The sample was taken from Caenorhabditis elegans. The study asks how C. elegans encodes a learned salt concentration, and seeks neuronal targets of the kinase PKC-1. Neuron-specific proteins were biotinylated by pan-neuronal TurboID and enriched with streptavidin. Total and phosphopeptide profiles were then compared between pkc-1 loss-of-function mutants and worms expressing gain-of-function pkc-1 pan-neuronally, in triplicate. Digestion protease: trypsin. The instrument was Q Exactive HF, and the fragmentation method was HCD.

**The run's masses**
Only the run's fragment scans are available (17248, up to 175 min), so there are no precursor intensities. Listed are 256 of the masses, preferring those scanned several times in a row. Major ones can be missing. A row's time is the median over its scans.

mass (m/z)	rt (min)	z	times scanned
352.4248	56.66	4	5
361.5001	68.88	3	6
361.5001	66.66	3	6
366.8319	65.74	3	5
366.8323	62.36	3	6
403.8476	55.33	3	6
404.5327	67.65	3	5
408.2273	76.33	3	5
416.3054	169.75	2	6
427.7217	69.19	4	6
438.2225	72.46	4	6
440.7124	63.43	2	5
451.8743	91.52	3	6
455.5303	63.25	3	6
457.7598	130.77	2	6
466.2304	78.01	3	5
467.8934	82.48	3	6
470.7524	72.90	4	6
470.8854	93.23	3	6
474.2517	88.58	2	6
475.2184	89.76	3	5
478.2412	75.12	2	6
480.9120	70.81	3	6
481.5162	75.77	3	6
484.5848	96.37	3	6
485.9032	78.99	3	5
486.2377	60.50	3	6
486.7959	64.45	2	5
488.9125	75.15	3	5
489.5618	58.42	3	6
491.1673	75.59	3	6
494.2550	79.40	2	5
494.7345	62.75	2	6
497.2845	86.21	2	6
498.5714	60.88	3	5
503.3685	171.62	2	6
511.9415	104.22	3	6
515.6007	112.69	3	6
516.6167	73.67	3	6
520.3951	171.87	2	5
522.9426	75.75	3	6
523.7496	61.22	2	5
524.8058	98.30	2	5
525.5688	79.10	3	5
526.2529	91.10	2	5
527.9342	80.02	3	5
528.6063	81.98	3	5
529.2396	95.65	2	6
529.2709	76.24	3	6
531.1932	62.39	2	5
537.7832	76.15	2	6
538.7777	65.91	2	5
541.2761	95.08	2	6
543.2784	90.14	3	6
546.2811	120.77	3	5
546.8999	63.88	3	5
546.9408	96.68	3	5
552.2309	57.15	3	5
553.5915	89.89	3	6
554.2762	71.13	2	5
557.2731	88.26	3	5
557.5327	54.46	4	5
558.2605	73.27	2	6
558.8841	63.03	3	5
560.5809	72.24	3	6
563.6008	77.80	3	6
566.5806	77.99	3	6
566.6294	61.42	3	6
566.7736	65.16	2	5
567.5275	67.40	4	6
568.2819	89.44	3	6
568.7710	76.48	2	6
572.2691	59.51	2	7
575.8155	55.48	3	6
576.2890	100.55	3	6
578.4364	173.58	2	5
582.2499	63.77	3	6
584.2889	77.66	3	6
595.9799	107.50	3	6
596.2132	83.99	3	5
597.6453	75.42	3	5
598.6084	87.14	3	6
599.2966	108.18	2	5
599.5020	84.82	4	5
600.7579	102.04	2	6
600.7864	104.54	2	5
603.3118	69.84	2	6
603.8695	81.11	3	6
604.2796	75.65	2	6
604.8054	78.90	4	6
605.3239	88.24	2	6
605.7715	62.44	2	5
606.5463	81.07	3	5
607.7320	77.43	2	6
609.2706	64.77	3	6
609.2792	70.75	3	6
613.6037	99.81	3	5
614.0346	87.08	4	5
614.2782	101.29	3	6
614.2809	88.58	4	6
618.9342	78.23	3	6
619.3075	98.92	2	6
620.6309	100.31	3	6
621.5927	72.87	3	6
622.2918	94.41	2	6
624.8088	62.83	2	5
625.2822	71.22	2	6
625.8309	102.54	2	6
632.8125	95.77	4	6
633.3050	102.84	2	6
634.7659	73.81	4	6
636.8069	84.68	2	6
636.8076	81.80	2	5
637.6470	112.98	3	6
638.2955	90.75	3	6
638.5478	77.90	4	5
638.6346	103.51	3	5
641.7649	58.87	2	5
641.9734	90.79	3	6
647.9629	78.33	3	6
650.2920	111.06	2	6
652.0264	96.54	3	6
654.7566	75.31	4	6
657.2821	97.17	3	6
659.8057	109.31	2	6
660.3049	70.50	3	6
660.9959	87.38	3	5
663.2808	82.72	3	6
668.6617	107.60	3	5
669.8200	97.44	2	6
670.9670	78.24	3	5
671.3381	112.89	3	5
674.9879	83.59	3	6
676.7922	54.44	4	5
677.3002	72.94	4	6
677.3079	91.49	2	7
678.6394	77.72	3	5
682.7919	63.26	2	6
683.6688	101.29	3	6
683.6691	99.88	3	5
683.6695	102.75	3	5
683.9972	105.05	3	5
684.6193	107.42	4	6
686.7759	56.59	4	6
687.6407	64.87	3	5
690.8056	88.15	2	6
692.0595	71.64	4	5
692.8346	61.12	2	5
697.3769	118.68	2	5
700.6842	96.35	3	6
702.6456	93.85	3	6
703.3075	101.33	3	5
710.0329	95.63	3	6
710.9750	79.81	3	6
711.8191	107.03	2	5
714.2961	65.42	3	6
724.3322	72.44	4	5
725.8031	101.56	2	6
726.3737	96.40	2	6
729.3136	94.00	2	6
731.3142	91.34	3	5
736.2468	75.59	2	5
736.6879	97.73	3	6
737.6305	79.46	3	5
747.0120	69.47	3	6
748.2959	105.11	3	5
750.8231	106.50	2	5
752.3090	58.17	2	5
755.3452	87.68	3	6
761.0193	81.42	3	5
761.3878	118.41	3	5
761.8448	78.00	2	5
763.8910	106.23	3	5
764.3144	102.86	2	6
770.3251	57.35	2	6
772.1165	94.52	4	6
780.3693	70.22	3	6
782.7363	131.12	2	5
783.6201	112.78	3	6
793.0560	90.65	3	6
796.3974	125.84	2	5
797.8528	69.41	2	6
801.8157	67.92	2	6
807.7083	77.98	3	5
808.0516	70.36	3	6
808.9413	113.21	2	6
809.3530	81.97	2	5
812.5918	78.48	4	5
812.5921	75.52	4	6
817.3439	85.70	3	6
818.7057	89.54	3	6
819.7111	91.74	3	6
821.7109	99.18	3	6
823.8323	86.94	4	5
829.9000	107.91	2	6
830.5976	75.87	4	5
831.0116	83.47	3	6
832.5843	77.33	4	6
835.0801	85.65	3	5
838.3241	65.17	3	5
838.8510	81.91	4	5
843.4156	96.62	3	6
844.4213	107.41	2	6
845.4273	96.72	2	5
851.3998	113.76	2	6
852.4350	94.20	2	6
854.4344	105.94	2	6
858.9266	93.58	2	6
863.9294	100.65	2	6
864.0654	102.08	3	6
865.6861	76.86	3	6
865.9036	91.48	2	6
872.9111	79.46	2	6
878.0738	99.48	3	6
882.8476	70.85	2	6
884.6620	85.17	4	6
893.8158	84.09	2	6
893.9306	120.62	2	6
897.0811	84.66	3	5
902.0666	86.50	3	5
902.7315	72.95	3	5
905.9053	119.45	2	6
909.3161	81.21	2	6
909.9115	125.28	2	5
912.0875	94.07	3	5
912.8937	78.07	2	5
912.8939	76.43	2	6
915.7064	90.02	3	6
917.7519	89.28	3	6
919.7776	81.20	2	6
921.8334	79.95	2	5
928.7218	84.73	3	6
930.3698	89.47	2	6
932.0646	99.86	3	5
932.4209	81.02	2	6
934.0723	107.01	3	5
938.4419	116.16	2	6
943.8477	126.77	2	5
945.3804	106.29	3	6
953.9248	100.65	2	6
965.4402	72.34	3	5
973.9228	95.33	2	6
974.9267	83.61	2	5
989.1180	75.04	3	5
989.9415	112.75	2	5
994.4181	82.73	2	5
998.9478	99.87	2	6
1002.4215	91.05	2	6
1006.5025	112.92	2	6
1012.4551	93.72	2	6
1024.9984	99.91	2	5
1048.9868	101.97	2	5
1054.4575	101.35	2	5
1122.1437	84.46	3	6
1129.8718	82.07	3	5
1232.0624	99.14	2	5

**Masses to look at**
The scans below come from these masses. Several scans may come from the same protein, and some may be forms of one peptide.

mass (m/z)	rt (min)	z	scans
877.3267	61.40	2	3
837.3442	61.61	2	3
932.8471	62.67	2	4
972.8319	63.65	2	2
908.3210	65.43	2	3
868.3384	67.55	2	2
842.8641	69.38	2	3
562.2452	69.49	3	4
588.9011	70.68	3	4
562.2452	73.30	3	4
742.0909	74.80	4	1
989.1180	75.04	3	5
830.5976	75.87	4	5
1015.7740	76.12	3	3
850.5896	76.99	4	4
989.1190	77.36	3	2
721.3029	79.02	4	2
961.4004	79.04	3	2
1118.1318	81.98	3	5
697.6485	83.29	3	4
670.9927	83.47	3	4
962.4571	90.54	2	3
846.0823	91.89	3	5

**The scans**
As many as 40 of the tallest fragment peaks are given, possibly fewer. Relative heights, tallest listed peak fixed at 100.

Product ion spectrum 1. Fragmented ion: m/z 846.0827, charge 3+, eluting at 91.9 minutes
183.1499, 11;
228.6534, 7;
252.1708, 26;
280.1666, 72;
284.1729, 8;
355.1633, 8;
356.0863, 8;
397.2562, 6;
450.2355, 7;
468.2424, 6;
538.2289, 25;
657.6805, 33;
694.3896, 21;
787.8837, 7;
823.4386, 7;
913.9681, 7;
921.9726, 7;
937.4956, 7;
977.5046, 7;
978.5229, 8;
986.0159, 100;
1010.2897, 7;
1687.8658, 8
Matched peaks: y2+ +HK (284.1729), y3+ +I (397.2562), y6+ +PAE (694.3896), y7+ +E (823.4386), y17++ (937.4956), y18++ +P (986.0159), b3+ +TSS[Phospho] (356.0863), y18-NH3++ (977.5046), b4-H3PO4+ (355.1633), b5-H3PO4+ (468.2424)
Best hit: TSS[Phospho]PLPPTSVTTVEHVEPAEIHK, likely; TS[Phospho]SPLPPTSVTTVEHVEPAEIHK, long shot; T[Phospho]SSPLPPTSVTTVEHVEPAEIHK, long shot
The fragments leave the site open.
Source protein: AO13 ankyrin (unc-44, Q17343)

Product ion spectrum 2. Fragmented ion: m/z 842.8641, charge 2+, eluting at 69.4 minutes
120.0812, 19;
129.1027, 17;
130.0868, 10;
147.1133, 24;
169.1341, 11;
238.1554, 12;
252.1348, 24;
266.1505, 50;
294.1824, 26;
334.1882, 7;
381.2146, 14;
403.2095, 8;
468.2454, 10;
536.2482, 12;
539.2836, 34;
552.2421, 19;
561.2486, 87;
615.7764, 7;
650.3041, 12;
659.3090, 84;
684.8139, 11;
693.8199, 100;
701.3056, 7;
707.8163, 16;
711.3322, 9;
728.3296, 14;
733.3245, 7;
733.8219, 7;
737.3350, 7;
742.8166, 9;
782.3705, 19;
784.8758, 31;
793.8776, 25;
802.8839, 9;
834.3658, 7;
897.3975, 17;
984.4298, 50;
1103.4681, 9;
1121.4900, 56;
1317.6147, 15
Matched peaks: y1+ +K (147.1133), y2+ +F (294.1824), y3+ +S (381.2146), y4+ +S (468.2454), y5+ +A (539.2836), y7+ +GD (711.3322), y8+ +A (782.3705), y9+ +D (897.3975), y10+ +S (984.4298), y11+ +H (1121.4900), y11++ (561.2486), y13+ +PV (1317.6147), y13++ (659.3090), b6+ (701.3056), y1-H2O+ (129.1027), y1-NH3+ (130.0868), y11-H2O++ (552.2421), y13-H2O++ (650.3041), y14-H3PO4++ (693.8199), y15-H3PO4++ (737.3350), parent-H3PO4++ (793.8776), internal PVH (334.1882), internal PVHSD (536.2482), F immonium (120.0812)
Best hit: ISS[Phospho]PVHSDAGDASSFK, near certain
Source protein: AO13 ankyrin (unc-44, Q17343)

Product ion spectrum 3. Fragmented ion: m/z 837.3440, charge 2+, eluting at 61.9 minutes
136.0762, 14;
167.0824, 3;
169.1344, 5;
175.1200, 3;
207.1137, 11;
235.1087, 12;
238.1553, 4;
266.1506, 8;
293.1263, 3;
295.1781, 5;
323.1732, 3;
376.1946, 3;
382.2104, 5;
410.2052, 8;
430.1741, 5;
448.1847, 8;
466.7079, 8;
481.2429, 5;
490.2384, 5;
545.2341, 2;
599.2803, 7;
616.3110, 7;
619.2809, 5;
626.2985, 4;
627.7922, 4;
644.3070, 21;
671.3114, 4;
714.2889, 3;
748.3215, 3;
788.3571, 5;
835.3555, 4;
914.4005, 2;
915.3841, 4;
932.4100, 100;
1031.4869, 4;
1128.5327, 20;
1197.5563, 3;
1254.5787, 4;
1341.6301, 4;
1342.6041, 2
Matched peaks: y1+ +R (175.1200), y3+ +SN (376.1946), y4+ +N (490.2384), y5+ +E (619.2809), y6+ +E (748.3215), y7+ +S (835.3555), y8+ +P (932.4100), y8++ (466.7079), y9+ +V (1031.4869), y10+ +P (1128.5327), b2+ +YA (235.1087), y8-H2O+ (914.4005), y8-NH3+ (915.3841), y11-H3PO4+ (1197.5563), y11-H3PO4++ (599.2803), y12-H3PO4+ (1254.5787), y12-H3PO4++ (627.7922), y13-H3PO4++ (671.3114), b5-H3PO4+ (448.1847), b6-H3PO4+ (545.2341), b7-H3PO4+ (644.3070), a2+ (207.1137), parent-H3PO4++ (788.3571), Y immonium (136.0762)
Best hit: YASGS[Phospho]PVPSEENSNR, near certain
Source protein: AO13 ankyrin (unc-44, Q17343)

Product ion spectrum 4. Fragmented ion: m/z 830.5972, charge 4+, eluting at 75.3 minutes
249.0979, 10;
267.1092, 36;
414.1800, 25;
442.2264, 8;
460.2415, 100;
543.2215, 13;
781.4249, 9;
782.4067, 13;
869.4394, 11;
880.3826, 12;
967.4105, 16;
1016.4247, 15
Matched peaks: y4+ (460.2415), y8+ (880.3826), y9+ +S (967.4105), b2+ +EH (267.1092), b3+ +F (414.1800), b4+ +E (543.2215), b17++ (1016.4247), y4-H2O+ (442.2264), y8-H3PO4+ (782.4067), y9-H3PO4+ (869.4394), b2-H2O+ (249.0979)
Best hit: EHFEPEDDHSHVVESQEYSASGS[Phospho]PVPSEK, very likely
Source protein: AO13 ankyrin (unc-44, Q17343)

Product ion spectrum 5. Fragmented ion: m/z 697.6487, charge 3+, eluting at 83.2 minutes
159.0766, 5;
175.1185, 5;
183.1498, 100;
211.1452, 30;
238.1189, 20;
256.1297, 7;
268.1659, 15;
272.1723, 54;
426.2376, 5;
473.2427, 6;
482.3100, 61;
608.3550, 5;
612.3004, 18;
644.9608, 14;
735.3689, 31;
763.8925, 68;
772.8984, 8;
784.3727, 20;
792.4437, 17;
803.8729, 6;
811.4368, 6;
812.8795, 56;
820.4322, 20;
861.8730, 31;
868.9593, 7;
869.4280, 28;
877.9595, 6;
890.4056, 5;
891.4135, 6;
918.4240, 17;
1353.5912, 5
Matched peaks: y1+ +R (175.1185), y2+ +P (272.1723), y4+ +PL (482.3100), y8+ (890.4056), y15++ (861.8730), y16++ +L (918.4240), y17+++ +P (644.9608), b2+ +AS (159.0766), b3+ +P (256.1297), b5+ +LG (426.2376), y6-H3PO4+ (608.3550), y8-H3PO4+ (792.4437), y14-H3PO4++ (784.3727), y15-H3PO4++ (812.8795), y16-H3PO4++ (869.4280), b3-H2O+ (238.1189), internal PL-CO (183.1498), internal PL (211.1452), internal PLG (268.1659), y8+ isotope (891.4135)
Best hit: ASPLGPERPES[Phospho]PSGS[Phospho]PLPR, very likely; ASPLGPERPES[Phospho]PS[Phospho]GSPLPR, long shot
The fragments leave the site open.
Source protein: AO13 ankyrin (unc-44, Q17343)

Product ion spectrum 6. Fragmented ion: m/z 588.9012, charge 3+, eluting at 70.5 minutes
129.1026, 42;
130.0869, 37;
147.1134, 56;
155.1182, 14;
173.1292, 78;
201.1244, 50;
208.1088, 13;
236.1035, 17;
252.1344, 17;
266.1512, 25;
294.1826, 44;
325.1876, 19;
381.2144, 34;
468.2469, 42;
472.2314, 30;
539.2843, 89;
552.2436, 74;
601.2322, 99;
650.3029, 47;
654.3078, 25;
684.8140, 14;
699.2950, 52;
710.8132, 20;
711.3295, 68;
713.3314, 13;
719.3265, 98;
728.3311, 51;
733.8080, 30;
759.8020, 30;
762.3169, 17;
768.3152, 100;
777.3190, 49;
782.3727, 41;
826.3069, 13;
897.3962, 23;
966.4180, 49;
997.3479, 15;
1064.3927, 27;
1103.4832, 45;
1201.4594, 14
Relative to scan 2, this peptide measures about 79.97 Da heavier. Shared peaks include that scan's y1+, y2+, y3+, y4+, y5+, y7+, y8+ and y9+. Moved by the same mass, divided by the ion's charge: that scan's y10+ to 1064.3927, y11+ to 1201.4594, y11++ to 601.2322, y13++ to 699.2950.
Matched peaks: y1+ +K (147.1134), y2+ +F (294.1826), y3+ +S (381.2144), y4+ +S (468.2469), y5+ +A (539.2843), y6+ +D (654.3078), y7+ +G (711.3295), y8+ +A (782.3727), y9+ +D (897.3962), y10+ +S[Phospho] (1064.3927), y11+ +H (1201.4594), y11++ (601.2322), y13++ +PV (699.2950), y15++ +SS[Phospho] (826.3069), b2+ +IS (201.1244), y1-H2O+ (129.1026), y1-NH3+ (130.0869), y10-H3PO4+ (966.4180), y11-H3PO4+ (1103.4832), y11-H3PO4++ (552.2436), y13-H3PO4++ (650.3029), y14-H3PO4++ (733.8080), y15-H3PO4++ (777.3190), a2+ (173.1292)
Best hit: ISS[Phospho]PVHS[Phospho]DAGDASSFK, near certain
Source protein: AO13 ankyrin (unc-44, Q17343)

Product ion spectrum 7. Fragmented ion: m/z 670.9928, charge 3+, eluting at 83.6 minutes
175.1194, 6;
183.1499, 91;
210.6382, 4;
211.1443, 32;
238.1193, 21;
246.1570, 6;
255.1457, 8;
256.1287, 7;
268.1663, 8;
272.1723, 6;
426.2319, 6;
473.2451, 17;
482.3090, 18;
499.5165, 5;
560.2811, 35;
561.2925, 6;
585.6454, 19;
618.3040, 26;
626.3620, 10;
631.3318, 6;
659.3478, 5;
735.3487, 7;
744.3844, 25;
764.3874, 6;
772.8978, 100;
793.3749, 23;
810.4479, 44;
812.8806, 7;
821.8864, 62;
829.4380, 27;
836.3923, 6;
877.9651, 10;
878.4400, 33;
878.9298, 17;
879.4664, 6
Against scan 5, this peptide measures about 79.97 Da lighter. The peaks in common include scan 5's b3+, b5+, y1+, y2+ and y4+. Moved by the same mass, divided by the ion's charge: that scan's y8+ to 810.4479, y15++ to 821.8864, y17+++ to 618.3040.
Matched peaks: y1+ +R (175.1194), y2+ +P (272.1723), y4+ +PL (482.3090), y6+ +GS (626.3620), y8+ +PS (810.4479), y14++ (793.3749), y15++ +G (821.8864), y17+++ +PL (618.3040), b3+ +ASP (256.1287), b5+ +LG (426.2319), y2-NH3+ (255.1457), y9-H3PO4+ (879.4664), y12-H3PO4++ (631.3318), y14-H3PO4++ (744.3844), y15-H3PO4++ (772.8978), y15-H2O++ (812.8806), y16-H3PO4++ (829.4380), y17-H3PO4++ (877.9651), b3-H2O+ (238.1193), internal PL-CO (183.1499), internal PL (211.1443), internal PLG (268.1663)
Best hit: ASPLGPERPES[Phospho]PSGSPLPR, near certain
Source protein: AO13 ankyrin (unc-44, Q17343)

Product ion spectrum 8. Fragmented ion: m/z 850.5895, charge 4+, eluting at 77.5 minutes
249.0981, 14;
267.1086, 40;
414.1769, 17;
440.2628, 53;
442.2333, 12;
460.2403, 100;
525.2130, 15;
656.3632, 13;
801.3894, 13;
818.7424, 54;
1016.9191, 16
Matched peaks: y4+ (460.2403), y6+ +PV (656.3632), b2+ +EH (267.1086), b3+ +F (414.1769), y4-H2O+ (442.2333), b2-H2O+ (249.0981), b4-H2O+ (525.2130)
Best hit: EHFEPEDDHSHVVESQEYS[Phospho]ASGS[Phospho]PVPSEK, long shot; EHFEPEDDHSHVVESQEYSAS[Phospho]GS[Phospho]PVPSEK, long shot; EHFEPEDDHS[Phospho]HVVESQEYSASGS[Phospho]PVPSEK, long shot; EHFEPEDDHSHVVES[Phospho]QEYSASGS[Phospho]PVPSEK, long shot
The fragments leave the site open.
Source protein: AO13 ankyrin (unc-44, Q17343), if the peptide is right

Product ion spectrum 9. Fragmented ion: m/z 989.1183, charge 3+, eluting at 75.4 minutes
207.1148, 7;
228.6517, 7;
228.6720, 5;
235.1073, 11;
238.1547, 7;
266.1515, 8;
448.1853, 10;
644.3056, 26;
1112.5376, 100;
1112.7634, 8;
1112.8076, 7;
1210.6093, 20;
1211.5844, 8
Matched peaks: y20++ (1112.5376), y22++ +PV (1210.6093), b2+ +YA (235.1073), b5-H3PO4+ (448.1853), b7-H3PO4+ (644.3056), a2+ (207.1148)
Best hit: YASGS[Phospho]PVPSEENSNRVTETTTTTTVTR, toss-up; YAS[Phospho]GSPVPSEENSNRVTETTTTTTVTR, long shot
The fragments leave the site open.
Source protein: AO13 ankyrin (unc-44, Q17343), if the peptide is right

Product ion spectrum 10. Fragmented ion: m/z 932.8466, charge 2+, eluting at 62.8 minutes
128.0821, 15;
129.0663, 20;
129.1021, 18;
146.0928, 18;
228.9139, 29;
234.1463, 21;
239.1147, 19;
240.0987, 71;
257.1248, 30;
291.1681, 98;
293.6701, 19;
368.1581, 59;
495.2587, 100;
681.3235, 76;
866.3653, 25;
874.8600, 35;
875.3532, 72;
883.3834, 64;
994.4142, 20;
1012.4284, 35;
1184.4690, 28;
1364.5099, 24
Matched peaks: y2+ +SK (234.1463), y3+ +G (291.1681), y5+ +GF (495.2587), y7+ +GE (681.3235), y9+ +SD (883.3834), y10+ +E (1012.4284), y12+ +GD (1184.4690), b2+ +QQ (257.1248), y1-H2O+ (129.1021), y9-NH3+ (866.3653), y10-H2O+ (994.4142), b2-H2O+ (239.1147), b2-NH3+ (240.0987), b3-NH3+ (368.1581)
Best hit: QQQES[Phospho]GDESDGEGFGSK, near certain
Source protein: AO13 ankyrin (unc-44, Q17343)

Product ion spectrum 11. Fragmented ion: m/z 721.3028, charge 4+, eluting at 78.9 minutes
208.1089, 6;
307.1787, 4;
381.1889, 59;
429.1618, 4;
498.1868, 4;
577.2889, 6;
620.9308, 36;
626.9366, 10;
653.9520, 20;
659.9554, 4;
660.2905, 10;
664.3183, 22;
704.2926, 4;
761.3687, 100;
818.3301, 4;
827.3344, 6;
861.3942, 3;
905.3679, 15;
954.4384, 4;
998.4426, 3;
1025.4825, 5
Matched peaks: y5+ (577.2889), y6+ +S (664.3183), y7+ +P (761.3687), y7++ (381.1889), b12++ (704.2926), b14-H2O++ (827.3344), internal PSED (429.1618)
Best hit: EEDDSHVIESHEYTSS[Phospho]PVPSEDSVK, long shot; EEDDSHVIESHEYTS[Phospho]SPVPSEDSVK, long shot; EEDDSHVIESHEYT[Phospho]SSPVPSEDSVK, long shot
The fragments leave the site open.
Source protein: AO13 ankyrin (unc-44, Q17343), if the peptide is right

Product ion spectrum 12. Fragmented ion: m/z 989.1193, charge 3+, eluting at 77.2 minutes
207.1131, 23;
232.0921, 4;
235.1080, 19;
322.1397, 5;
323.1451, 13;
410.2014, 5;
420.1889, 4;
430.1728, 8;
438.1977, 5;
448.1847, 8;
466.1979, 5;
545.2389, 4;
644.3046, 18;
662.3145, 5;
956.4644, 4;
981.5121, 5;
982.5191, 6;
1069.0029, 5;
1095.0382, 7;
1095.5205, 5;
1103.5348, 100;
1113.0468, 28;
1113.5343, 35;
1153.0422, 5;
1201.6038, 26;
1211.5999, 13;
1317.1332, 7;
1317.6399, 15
Matched peaks: y9+ (981.5121), y11+ +TE (1211.5999), b2+ +YA (235.1080), b3+ +S (322.1397), b5+ +GS (466.1979), b7+ +PV (662.3145), y20-H3PO4++ (1103.5348), y22-H3PO4++ (1201.6038), y25-H3PO4++ (1317.1332), b5-H2O+ (448.1847), b6-H2O+ (545.2389), b7-H2O+ (644.3046), b21-H3PO4++ (1095.5205), a2+ (207.1131), a5+ (438.1977), parent-H3PO4+++ (956.4644), internal SGS (232.0921), y25-H3PO4++ isotope (1317.6399)
Best hit: YASGSPVPSEENS[Phospho]NRVTETTTTTTVTR, long shot; YASGSPVPS[Phospho]EENSNRVTETTTTTTVTR, long shot; YASGSPVPSEENSNRVT[Phospho]ETTTTTTVTR, long shot
The fragments leave the site open.
Source protein: AO13 ankyrin (unc-44, Q17343), if the peptide is right

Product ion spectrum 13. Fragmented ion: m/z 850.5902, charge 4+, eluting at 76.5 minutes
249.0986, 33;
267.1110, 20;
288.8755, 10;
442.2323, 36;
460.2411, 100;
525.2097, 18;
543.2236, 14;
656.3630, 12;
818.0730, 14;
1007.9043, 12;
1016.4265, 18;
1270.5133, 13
Matched peaks: y4+ (460.2411), y6+ +PV (656.3630), b2+ +EH (267.1110), b4+ +FE (543.2236), b17++ (1016.4265), y4-H2O+ (442.2323), b2-H2O+ (249.0986), b4-H2O+ (525.2097), b17-NH3++ (1007.9043)
Best hit: EHFEPEDDHSHVVESQEYSAS[Phospho]GS[Phospho]PVPSEK, long shot; EHFEPEDDHSHVVESQEYS[Phospho]ASGS[Phospho]PVPSEK, long shot; EHFEPEDDHSHVVESQEY[Phospho]SASGS[Phospho]PVPSEK, long shot
The fragments leave the site open.
Source protein: AO13 ankyrin (unc-44, Q17343), if the peptide is right

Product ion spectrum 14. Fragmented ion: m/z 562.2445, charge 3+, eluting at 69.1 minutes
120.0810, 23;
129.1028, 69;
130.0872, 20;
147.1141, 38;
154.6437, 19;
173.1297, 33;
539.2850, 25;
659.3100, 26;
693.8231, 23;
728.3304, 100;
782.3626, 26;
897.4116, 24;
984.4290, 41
Same neutral mass as scan 2, in a different charge state and at about the same time. Recurring here: scan 2's y1+, y5+, y8+, y9+, y10+ and y13++.
Matched peaks: y1+ +K (147.1141), y5+ (539.2850), y8+ +AGD (782.3626), y9+ +D (897.4116), y10+ +S (984.4290), y13++ +PVH (659.3100), y1-H2O+ (129.1028), y1-NH3+ (130.0872), y14-H3PO4++ (693.8231), a2+ (173.1297), F immonium (120.0810)
Best hit: ISS[Phospho]PVHSDAGDASSFK, very likely
Source protein: AO13 ankyrin (unc-44, Q17343)

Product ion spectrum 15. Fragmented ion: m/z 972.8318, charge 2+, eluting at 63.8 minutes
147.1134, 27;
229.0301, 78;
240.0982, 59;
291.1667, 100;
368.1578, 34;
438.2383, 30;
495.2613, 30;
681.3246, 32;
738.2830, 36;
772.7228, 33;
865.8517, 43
Compared with scan 10, the neutral mass is about 79.97 Da heavier. Shared peaks include scan 10's y3+, y5+ and y7+.
Matched peaks: y1+ +K (147.1134), y3+ +GS (291.1667), y4+ +F (438.2383), y5+ +G (495.2613), y7+ +GE (681.3246), b2-NH3+ (240.0982), b3-NH3+ (368.1578)
Best hit: QQQES[Phospho]GDES[Phospho]DGEGFGSK, very likely
Source protein: AO13 ankyrin (unc-44, Q17343)

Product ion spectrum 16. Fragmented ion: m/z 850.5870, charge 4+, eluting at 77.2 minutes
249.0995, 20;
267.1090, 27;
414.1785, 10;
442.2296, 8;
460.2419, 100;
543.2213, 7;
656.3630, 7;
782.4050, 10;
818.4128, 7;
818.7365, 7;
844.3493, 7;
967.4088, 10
Matched peaks: y4+ (460.2419), y6+ +PV (656.3630), y9+ +SGS[Phospho] (967.4088), b2+ +EH (267.1090), b3+ +F (414.1785), b4+ +E (543.2213), b14++ (844.3493), y4-H2O+ (442.2296), y8-H3PO4+ (782.4050), b2-H2O+ (249.0995)
Best hit: EHFEPEDDHSHVVESQEYS[Phospho]ASGS[Phospho]PVPSEK, long shot; EHFEPEDDHSHVVES[Phospho]QEYSASGS[Phospho]PVPSEK, long shot; EHFEPEDDHSHVVESQEY[Phospho]SASGS[Phospho]PVPSEK, long shot; EHFEPEDDHS[Phospho]HVVESQEYSASGS[Phospho]PVPSEK, long shot
The fragments leave the site open.
Source protein: AO13 ankyrin (unc-44, Q17343), if the peptide is right

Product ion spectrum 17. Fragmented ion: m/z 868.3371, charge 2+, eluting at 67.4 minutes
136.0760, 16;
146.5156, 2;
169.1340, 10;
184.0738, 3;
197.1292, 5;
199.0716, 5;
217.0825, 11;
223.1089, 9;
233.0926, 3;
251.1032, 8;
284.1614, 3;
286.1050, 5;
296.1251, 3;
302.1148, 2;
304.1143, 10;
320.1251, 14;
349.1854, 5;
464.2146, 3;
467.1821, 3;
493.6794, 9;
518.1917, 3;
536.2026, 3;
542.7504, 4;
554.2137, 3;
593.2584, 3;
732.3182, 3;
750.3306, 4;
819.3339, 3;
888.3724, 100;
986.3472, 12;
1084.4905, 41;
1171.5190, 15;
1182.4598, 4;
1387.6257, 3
Matched peaks: y3+ +SSR (349.1854), y4+ +D (464.2146), y5+ +E (593.2584), y8+ +PS[Phospho]E (986.3472), y8++ (493.6794), y10+ +PV (1182.4598), b2+ +YS (251.1032), b4+ +SE (467.1821), b5+ +S (554.2137), b7+ +PV (750.3306), y8-H3PO4+ (888.3724), y10-H3PO4+ (1084.4905), y10-H3PO4++ (542.7504), y11-H3PO4+ (1171.5190), y13-H3PO4+ (1387.6257), b2-H2O+ (233.0926), b3-H2O+ (320.1251), b5-H2O+ (536.2026), b7-H2O+ (732.3182), a2+ (223.1089), internal PV-CO (169.1340), internal PV (197.1292), internal SE-H2O (199.0716), internal SE (217.0825), internal SPV (284.1614), internal SSE-H2O (286.1050), internal SSE (304.1143), Y immonium (136.0760)
Best hit: YSSESPVPS[Phospho]EEDSSR, near certain
Source protein: AO13 ankyrin (unc-44, Q17343)

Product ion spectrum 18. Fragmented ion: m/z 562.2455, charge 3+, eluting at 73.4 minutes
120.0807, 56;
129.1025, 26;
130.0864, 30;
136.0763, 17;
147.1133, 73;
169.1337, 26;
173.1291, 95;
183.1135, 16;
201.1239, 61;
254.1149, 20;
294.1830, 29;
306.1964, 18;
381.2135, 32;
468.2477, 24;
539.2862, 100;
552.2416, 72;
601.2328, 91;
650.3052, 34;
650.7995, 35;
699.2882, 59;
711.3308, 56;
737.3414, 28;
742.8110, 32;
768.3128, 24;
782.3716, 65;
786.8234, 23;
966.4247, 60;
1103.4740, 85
Same neutral mass as scan 2, at another charge, but 4 min later. A modification may sit on another residue here, which would move the fragments between the two sites. Shared peaks include scan 2's y1+, y2+, y3+, y4+, y5+, y7+ and y8+.
Matched peaks: y1+ +K (147.1133), y2+ +F (294.1830), y3+ +S (381.2135), y4+ +S (468.2477), y5+ +A (539.2862), y7+ +GD (711.3308), y8+ +A (782.3716), y11++ +HS[Phospho]D (601.2328), y13++ +PV (699.2882), y14++ +S (742.8110), b2+ +IS (201.1239), y1-H2O+ (129.1025), y1-NH3+ (130.0864), y10-H3PO4+ (966.4247), y11-H3PO4+ (1103.4740), y11-H3PO4++ (552.2416), y13-H3PO4++ (650.3052), y15-H3PO4++ (737.3414), b2-H2O+ (183.1135), a2+ (173.1291), F immonium (120.0807)
Best hit: ISSPVHS[Phospho]DAGDASSFK, near certain
Source protein: AO13 ankyrin (unc-44, Q17343)

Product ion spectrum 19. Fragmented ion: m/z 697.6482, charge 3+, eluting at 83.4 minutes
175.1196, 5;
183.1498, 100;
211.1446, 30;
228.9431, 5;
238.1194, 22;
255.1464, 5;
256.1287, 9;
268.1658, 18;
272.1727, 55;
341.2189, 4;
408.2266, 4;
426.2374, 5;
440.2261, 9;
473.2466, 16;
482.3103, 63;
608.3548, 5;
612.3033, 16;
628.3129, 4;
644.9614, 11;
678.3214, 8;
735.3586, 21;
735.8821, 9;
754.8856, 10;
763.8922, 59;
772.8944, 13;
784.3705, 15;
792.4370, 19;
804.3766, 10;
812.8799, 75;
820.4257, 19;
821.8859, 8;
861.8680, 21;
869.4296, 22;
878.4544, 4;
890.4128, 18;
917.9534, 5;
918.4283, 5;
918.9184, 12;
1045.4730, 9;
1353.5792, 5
The same precursor as scan 5 and at about the same time. Shared peaks include scan 5's b3+, b5+, y1+, y2+, y4+, y8+, y15++ and y17+++.
Matched peaks: y1+ +R (175.1196), y2+ +P (272.1727), y4+ +PL (482.3103), y8+ (890.4128), y15++ (861.8680), y17+++ +PL (644.9614), b3+ +ASP (256.1287), b5+ +LG (426.2374), y2-NH3+ (255.1464), y6-H3PO4+ (608.3548), y8-H3PO4+ (792.4370), y14-H3PO4++ (784.3705), y15-H3PO4++ (812.8799), y16-H3PO4++ (869.4296), y17-H3PO4++ (917.9534), b3-H2O+ (238.1194), b5-H2O+ (408.2266), internal PL-CO (183.1498), internal PL (211.1446), internal PLG (268.1658), internal GPER (440.2261)
Best hit: ASPLGPERPES[Phospho]PSGS[Phospho]PLPR, very likely
Source protein: AO13 ankyrin (unc-44, Q17343)

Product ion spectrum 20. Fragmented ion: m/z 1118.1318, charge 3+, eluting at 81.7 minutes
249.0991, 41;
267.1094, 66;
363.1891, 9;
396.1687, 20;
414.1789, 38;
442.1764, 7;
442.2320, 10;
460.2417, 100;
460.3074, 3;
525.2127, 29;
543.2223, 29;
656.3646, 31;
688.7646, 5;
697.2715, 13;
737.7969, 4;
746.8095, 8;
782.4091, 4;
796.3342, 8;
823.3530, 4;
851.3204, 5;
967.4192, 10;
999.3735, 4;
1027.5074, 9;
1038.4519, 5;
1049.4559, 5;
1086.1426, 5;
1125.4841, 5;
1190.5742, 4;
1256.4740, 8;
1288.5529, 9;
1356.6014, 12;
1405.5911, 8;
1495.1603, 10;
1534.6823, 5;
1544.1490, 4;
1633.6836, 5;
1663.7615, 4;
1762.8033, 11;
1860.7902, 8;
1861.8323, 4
Matched peaks: y3+ +SEK (363.1891), y4+ +P (460.2417), y6+ +PV (656.3646), y9+ +SGS[Phospho] (967.4192), y10+ +A (1038.4519), y11+ +S (1125.4841), y12+ +Y (1288.5529), y17+ (1860.7902), y25++ (1405.5911), b2+ +EH (267.1094), b3+ +F (414.1789), b4+ +E (543.2223), b8+ (999.3735), b10+ +QE (1256.4740), b11++ +H (697.2715), b12++ +V (746.8095), b13++ +V (796.3342), y4-H2O+ (442.2320), y8-H3PO4+ (782.4091), y11-H3PO4+ (1027.5074), y12-H3PO4+ (1190.5742), y16-H3PO4+ (1663.7615), y25-H3PO4++ (1356.6014), b2-H2O+ (249.0991), b3-H2O+ (396.1687), b4-H2O+ (525.2127), b12-H2O++ (737.7969)
Best hit: EHFEPEDDQEHVVESQEYSASGS[Phospho]PVPSEK, near certain
Source protein: AO13 ankyrin (unc-44, Q17343)

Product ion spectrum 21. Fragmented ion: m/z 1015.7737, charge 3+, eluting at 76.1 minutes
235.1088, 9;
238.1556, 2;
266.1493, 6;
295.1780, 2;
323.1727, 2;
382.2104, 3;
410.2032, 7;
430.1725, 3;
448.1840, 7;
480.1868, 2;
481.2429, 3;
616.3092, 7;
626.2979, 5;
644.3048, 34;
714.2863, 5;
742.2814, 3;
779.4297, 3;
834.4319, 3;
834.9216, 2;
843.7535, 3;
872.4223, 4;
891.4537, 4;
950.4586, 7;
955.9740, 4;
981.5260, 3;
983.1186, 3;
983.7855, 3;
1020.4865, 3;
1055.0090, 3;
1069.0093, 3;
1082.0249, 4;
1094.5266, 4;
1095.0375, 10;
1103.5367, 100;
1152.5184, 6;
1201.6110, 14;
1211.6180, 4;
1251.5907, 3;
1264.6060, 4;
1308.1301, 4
Matched peaks: y7+ (779.4297), y9+ +TT (981.5260), y11+ +TE (1211.6180), y15++ (834.4319), y16++ +N (891.4537), y17++ +E (955.9740), y18++ +E (1020.4865), y20++ +PS[Phospho] (1152.5184), b2+ +YA (235.1088), b7+ (742.2814), y19-H3PO4++ (1055.0090), y20-H3PO4++ (1103.5367), y22-H3PO4++ (1201.6110), b5-H3PO4+ (448.1840), b7-H3PO4+ (644.3048), a7+ (714.2863), parent-H3PO4+++ (983.1186)
Best hit: YASGS[Phospho]PVPS[Phospho]EENSNRVTETTTTTTVTR, likely; YAS[Phospho]GSPVPS[Phospho]EENSNRVTETTTTTTVTR, long shot
The fragments leave the site open.
Source protein: AO13 ankyrin (unc-44, Q17343)

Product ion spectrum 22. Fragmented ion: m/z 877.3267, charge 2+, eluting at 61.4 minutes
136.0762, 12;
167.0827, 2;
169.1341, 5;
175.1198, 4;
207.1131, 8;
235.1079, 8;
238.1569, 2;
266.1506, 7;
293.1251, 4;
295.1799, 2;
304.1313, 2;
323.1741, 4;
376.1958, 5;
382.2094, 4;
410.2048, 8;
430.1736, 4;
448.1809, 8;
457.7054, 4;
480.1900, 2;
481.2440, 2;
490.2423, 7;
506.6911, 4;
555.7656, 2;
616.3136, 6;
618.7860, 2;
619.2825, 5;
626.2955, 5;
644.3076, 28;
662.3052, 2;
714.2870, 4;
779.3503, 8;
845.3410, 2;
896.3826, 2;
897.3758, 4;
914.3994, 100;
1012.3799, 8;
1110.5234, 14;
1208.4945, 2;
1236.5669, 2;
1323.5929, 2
Compared with scan 3, the neutral mass is about 79.97 Da heavier. The peaks in common include scan 3's b2+, y1+, y3+, y4+ and y5+. Shifted by that mass, divided by the ion's charge: scan 3's y8+ to 1012.3799, y8++ to 506.6911, y10+ to 1208.4945.
Matched peaks: y1+ +R (175.1198), y3+ +SN (376.1958), y4+ +N (490.2423), y5+ +E (619.2825), y8+ +PS[Phospho]E (1012.3799), y8++ (506.6911), y10+ +PV (1208.4945), b2+ +YA (235.1079), y8-H3PO4+ (914.3994), y8-H3PO4++ (457.7054), y10-H3PO4+ (1110.5234), y10-H3PO4++ (555.7656), b3-H2O+ (304.1313), b5-H3PO4+ (448.1809), b7-H3PO4+ (644.3076), a2+ (207.1131), Y immonium (136.0762)
Best hit: YASGS[Phospho]PVPS[Phospho]EENSNR, toss-up; YAS[Phospho]GSPVPS[Phospho]EENSNR, toss-up
The fragments leave the site open.
Source protein: AO13 ankyrin (unc-44, Q17343)

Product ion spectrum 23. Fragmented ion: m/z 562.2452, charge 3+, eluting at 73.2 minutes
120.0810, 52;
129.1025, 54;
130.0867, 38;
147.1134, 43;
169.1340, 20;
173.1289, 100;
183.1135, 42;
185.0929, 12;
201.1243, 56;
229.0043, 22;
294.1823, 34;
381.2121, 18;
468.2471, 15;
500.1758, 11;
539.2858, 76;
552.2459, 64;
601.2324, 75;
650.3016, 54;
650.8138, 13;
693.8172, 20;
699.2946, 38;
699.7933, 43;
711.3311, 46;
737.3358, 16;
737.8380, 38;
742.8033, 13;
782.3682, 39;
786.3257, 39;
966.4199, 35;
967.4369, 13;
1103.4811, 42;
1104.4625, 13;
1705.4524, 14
The same neutral mass as scan 2, at another charge, but 4 min later. A modification may sit on another residue here, which would move the fragments between the two sites. Shared peaks include scan 2's y1+, y2+, y3+, y4+, y5+, y7+ and y8+.
Matched peaks: y1+ +K (147.1134), y2+ +F (294.1823), y3+ +S (381.2121), y4+ +S (468.2471), y5+ +A (539.2858), y7+ +GD (711.3311), y8+ +A (782.3682), y11++ +HS[Phospho]D (601.2324), y13++ +PV (699.2946), y14++ +S (742.8033), y15++ +S (786.3257), b2+ +IS (201.1243), y1-H2O+ (129.1025), y1-NH3+ (130.0867), y10-H3PO4+ (966.4199), y11-H3PO4+ (1103.4811), y11-H3PO4++ (552.2459), y13-H3PO4++ (650.3016), y14-H3PO4++ (693.8172), y15-H3PO4++ (737.3358), b2-H2O+ (183.1135), a2+ (173.1289), internal SP (185.0929), F immonium (120.0810), y13++ isotope (699.7933)
Best hit: ISSPVHS[Phospho]DAGDASSFK, near certain
Source protein: AO13 ankyrin (unc-44, Q17343)

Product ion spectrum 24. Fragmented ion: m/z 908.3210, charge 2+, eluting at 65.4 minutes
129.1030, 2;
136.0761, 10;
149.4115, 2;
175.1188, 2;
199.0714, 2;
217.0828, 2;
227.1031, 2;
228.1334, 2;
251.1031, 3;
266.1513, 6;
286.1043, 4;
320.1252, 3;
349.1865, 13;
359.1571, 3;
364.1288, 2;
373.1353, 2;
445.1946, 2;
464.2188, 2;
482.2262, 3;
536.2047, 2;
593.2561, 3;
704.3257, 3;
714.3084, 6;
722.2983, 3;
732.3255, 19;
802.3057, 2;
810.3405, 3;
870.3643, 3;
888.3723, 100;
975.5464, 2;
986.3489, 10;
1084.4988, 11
Against scan 17, the neutral mass is about 79.97 Da heavier. Shared peaks include scan 17's b2+, y3+, y4+, y5+ and y8+.
Matched peaks: y1+ +R (175.1188), y3+ +SS (349.1865), y4+ +D (464.2188), y5+ +E (593.2561), y6+ +E (722.2983), y8+ +PS[Phospho] (986.3489), b2+ +YS (251.1031), y8-H3PO4+ (888.3723), y10-H3PO4+ (1084.4988), b3-H2O+ (320.1252), b5-H3PO4+ (536.2047), b7-H3PO4+ (732.3255), internal SE-H2O (199.0714), internal SE (217.0828), internal S[Phospho]PV (364.1288), Y immonium (136.0761)
Best hit: YSSES[Phospho]PVPS[Phospho]EEDSSR, likely; YSS[Phospho]ESPVPS[Phospho]EEDSSR, long shot
The fragments leave the site open.
Source protein: AO13 ankyrin (unc-44, Q17343)

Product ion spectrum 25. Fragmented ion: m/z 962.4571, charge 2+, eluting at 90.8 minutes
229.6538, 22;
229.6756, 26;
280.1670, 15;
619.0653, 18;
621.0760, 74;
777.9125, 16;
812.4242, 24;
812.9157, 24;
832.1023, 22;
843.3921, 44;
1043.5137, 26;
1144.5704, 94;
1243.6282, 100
Matched peaks: y7+ (843.3921), y9+ +TV (1043.5137), y10+ +T (1144.5704), y11+ +V (1243.6282), y14++ +PTI (777.9125), y15-H3PO4++ (812.4242)
Best hit: TTS[Phospho]PTIVTTVSSEHLDR, very likely
Source protein: AO13 ankyrin (unc-44, Q17343)

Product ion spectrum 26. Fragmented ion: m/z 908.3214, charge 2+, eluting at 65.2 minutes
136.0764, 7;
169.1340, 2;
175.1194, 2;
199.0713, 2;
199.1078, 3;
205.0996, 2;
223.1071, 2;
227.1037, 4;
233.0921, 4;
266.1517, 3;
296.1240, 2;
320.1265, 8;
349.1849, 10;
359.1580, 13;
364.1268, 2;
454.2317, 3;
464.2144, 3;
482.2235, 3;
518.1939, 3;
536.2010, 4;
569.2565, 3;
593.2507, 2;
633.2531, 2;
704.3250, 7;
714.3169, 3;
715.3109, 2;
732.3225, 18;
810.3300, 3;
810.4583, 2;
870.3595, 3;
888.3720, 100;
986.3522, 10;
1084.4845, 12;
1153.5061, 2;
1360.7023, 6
Matched peaks: y1+ +R (175.1194), y3+ +SS (349.1849), y4+ +D (464.2144), y5+ +E (593.2507), y8+ +PS[Phospho]E (986.3522), y8-H3PO4+ (888.3720), y10-H3PO4+ (1084.4845), b2-H3PO4+ (233.0921), b3-H3PO4+ (320.1265), b5-H3PO4+ (536.2010), b6-H3PO4+ (633.2531), b7-H3PO4+ (732.3225), internal VPS[Phospho] (364.1268), Y immonium (136.0764)
Best hit: YS[Phospho]SESPVPS[Phospho]EEDSSR, toss-up; YSSES[Phospho]PVPS[Phospho]EEDSSR, long shot; YSS[Phospho]ESPVPS[Phospho]EEDSSR, long shot
The fragments leave the site open.
Source protein: AO13 ankyrin (unc-44, Q17343)

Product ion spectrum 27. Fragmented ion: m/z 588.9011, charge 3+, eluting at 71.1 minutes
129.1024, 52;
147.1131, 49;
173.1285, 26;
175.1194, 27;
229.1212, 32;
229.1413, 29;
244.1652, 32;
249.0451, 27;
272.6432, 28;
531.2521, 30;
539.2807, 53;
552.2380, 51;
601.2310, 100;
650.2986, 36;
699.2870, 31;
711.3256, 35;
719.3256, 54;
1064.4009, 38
Same precursor as scan 6. Shared peaks include that scan's y1+, y5+, y7+, y10+, y11++ and y13++.
Matched peaks: y1+ +K (147.1131), y5+ (539.2807), y7+ +GD (711.3256), y10+ +S[Phospho]DA (1064.4009), y11++ +H (601.2310), y13++ +PV (699.2870), y1-H2O+ (129.1024), y11-H3PO4++ (552.2380), y13-H3PO4++ (650.2986), a2+ (173.1285)
Best hit: ISS[Phospho]PVHS[Phospho]DAGDASSFK, likely; IS[Phospho]SPVHS[Phospho]DAGDASSFK, long shot
The fragments leave the site open.
Source protein: AO13 ankyrin (unc-44, Q17343)

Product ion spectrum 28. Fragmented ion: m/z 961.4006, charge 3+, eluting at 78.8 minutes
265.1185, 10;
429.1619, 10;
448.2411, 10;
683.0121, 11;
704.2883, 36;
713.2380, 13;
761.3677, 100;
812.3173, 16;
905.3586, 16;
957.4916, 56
Matched peaks: y4+ (448.2411), y7+ +PSE (761.3677), y9+ +PV (957.4916), b6+ (713.2380), b12++ (704.2883), internal YT (265.1185), internal PSED (429.1619)
Best hit: EEDDSHVIESHEYTSS[Phospho]PVPSEDSVK, toss-up; EEDDSHVIESHEYTS[Phospho]SPVPSEDSVK, long shot; EEDDSHVIESHEYT[Phospho]SSPVPSEDSVK, long shot; EEDDSHVIESHEY[Phospho]TSSPVPSEDSVK, long shot
The fragments leave the site open.
Source protein: AO13 ankyrin (unc-44, Q17343)

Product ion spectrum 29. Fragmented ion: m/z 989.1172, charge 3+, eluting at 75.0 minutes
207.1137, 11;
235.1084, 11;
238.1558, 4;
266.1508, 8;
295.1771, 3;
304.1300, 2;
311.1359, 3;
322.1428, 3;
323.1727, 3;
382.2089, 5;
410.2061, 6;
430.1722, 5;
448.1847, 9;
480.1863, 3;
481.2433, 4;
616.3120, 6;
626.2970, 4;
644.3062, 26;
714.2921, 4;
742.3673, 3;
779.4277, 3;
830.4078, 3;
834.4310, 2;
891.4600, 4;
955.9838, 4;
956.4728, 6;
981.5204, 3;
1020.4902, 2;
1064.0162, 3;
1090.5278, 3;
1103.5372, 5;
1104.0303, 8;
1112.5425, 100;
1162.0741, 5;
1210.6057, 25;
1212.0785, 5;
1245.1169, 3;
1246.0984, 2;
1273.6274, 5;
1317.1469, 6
Matched peaks: y7+ (779.4277), y9+ +TT (981.5204), y15++ (834.4310), y16++ +N (891.4600), y17++ +E (955.9838), y18++ +E (1020.4902), y19++ +S (1064.0162), y20++ +P (1112.5425), y21++ +V (1162.0741), y22++ +P (1210.6057), b2+ +YA (235.1084), b3+ +S (322.1428), y20-H2O++ (1103.5372), y20-NH3++ (1104.0303), y23-H3PO4++ (1245.1169), y24-H3PO4++ (1273.6274), y25-H3PO4++ (1317.1469), b3-H2O+ (304.1300), b5-H3PO4+ (448.1847), b7-H3PO4+ (644.3062), a2+ (207.1137), parent-H3PO4+++ (956.4728)
Best hit: YASGS[Phospho]PVPSEENSNRVTETTTTTTVTR, near certain
Source protein: AO13 ankyrin (unc-44, Q17343)

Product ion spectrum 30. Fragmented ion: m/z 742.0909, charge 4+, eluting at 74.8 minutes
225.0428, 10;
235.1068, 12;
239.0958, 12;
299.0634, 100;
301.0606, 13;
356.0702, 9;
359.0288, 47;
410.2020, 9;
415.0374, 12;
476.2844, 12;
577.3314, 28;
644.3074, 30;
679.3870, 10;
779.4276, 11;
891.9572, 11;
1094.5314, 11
Matched peaks: y4+ (476.2844), y5+ +T (577.3314), y7+ +TT (779.4276), b2+ +YA (235.1068), b7-H3PO4+ (644.3074)
Best hit: YASGS[Phospho]PVPSEENSNRVTETTTTTTVTR, toss-up; YAS[Phospho]GSPVPSEENSNRVTETTTTTTVTR, long shot
The fragments leave the site open.
Source protein: AO13 ankyrin (unc-44, Q17343), if the peptide is right

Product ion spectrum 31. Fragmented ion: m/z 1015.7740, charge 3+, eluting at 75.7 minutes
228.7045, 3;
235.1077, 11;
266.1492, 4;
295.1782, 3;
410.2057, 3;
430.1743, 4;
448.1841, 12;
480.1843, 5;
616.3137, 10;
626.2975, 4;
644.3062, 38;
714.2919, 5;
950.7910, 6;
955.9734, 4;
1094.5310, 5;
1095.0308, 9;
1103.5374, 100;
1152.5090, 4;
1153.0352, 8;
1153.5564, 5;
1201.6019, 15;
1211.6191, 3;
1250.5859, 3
Matched peaks: y11+ (1211.6191), y17++ (955.9734), y20++ +PS[Phospho]E (1152.5090), y22++ +PV (1250.5859), b2+ +YA (235.1077), y20-H3PO4++ (1103.5374), y22-H3PO4++ (1201.6019), b5-H3PO4+ (448.1841), b7-H3PO4+ (644.3062)
Best hit: YASGS[Phospho]PVPS[Phospho]EENSNRVTETTTTTTVTR, toss-up; YAS[Phospho]GSPVPS[Phospho]EENSNRVTETTTTTTVTR, long shot
The fragments leave the site open.
Source protein: AO13 ankyrin (unc-44, Q17343), if the peptide is right

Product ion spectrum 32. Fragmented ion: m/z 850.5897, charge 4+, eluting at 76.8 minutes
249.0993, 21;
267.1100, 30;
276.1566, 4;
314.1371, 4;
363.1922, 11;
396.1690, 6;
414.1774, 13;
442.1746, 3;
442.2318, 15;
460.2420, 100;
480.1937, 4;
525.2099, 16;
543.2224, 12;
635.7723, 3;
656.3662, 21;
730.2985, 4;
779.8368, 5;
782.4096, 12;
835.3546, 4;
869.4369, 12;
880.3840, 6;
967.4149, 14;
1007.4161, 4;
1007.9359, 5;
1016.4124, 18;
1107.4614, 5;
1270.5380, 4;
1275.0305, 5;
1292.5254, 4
Relative to scan 4, this peptide measures about 79.97 Da heavier. The peaks in common include that scan's b2+, b3+, b4+, b17++, y4+, y8+ and y9+.
Matched peaks: y2+ +EK (276.1566), y3+ +S (363.1922), y4+ +P (460.2420), y6+ +PV (656.3662), y8+ +GS[Phospho] (880.3840), y9+ +S (967.4149), b2+ +EH (267.1100), b3+ +F (414.1774), b4+ +E (543.2224), b12++ (730.2985), b13++ +V (779.8368), b17++ (1016.4124), y4-H2O+ (442.2318), y8-H3PO4+ (782.4096), y9-H3PO4+ (869.4369), y11-H3PO4+ (1107.4614), y12-H3PO4+ (1270.5380), y12-H3PO4++ (635.7723), b2-H2O+ (249.0993), b3-H2O+ (396.1690), b4-H2O+ (525.2099), b14-H2O++ (835.3546), b17-H2O++ (1007.4161), internal PSE (314.1371)
Best hit: EHFEPEDDHSHVVESQEYS[Phospho]ASGS[Phospho]PVPSEK, likely; EHFEPEDDHSHVVESQEY[Phospho]SASGS[Phospho]PVPSEK, long shot; EHFEPEDDHSHVVES[Phospho]QEYSASGS[Phospho]PVPSEK, long shot
The fragments leave the site open.
Source protein: AO13 ankyrin (unc-44, Q17343)

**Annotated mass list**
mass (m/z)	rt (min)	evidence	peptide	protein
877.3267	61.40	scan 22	YASGS[Phospho]PVPS[Phospho]EENSNR (site uncertain)	unc-44
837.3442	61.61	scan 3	YASGS[Phospho]PVPSEENSNR	unc-44
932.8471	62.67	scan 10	QQQES[Phospho]GDESDGEGFGSK	unc-44
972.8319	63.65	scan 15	QQQES[Phospho]GDES[Phospho]DGEGFGSK	unc-44
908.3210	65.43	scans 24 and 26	YSSES[Phospho]PVPS[Phospho]EEDSSR (site uncertain)	unc-44
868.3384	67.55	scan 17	YSSESPVPS[Phospho]EEDSSR	unc-44
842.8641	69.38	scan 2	ISS[Phospho]PVHSDAGDASSFK	unc-44
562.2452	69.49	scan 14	ISS[Phospho]PVHSDAGDASSFK	unc-44
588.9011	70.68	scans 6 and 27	ISS[Phospho]PVHS[Phospho]DAGDASSFK	unc-44
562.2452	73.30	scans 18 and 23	ISSPVHS[Phospho]DAGDASSFK	unc-44
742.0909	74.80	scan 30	YASGS[Phospho]PVPSEENSNRVTETTTTTTVTR (only a guess)	unc-44, if the peptide is right
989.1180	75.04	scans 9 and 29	YASGS[Phospho]PVPSEENSNRVTETTTTTTVTR	unc-44
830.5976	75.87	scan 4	EHFEPEDDHSHVVESQEYSASGS[Phospho]PVPSEK	unc-44
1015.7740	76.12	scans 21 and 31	YASGS[Phospho]PVPS[Phospho]EENSNRVTETTTTTTVTR (site uncertain)	unc-44
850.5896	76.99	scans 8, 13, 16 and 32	EHFEPEDDHSHVVESQEYS[Phospho]ASGS[Phospho]PVPSEK (site uncertain)	unc-44
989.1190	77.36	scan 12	YASGSPVPSEENS[Phospho]NRVTETTTTTTVTR (only a guess)	unc-44, if the peptide is right
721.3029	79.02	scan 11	EEDDSHVIESHEYTSS[Phospho]PVPSEDSVK (only a guess)	unc-44, if the peptide is right
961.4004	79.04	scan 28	EEDDSHVIESHEYTSS[Phospho]PVPSEDSVK (site uncertain)	unc-44
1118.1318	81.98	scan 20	EHFEPEDDQEHVVESQEYSASGS[Phospho]PVPSEK	unc-44
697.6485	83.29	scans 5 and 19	ASPLGPERPES[Phospho]PSGS[Phospho]PLPR	unc-44
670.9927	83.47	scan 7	ASPLGPERPES[Phospho]PSGSPLPR	unc-44
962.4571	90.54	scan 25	TTS[Phospho]PTIVTTVSSEHLDR	unc-44
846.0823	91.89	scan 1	TSS[Phospho]PLPPTSVTTVEHVEPAEIHK (site uncertain)	unc-44

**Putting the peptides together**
- Scans 1, 2, 3, 4, 5, 6, 7, 10, 14, 15, 17, 18, 19, 20, 21, 22, 23, 24, 25, 26, 27, 28, 29 and 32: 11 peptides of AO13 ankyrin (unc-44, Q17343). These scans cover residues 4945-4959, 4972-5000, 5148-5164, 5313-5328, 5464-5486, 5489-5505, 5520-5563 and 5629-5684 of its 6994 residues. Scans 8, 9, 11, 12, 13, 16, 30 and 31 may belong here too.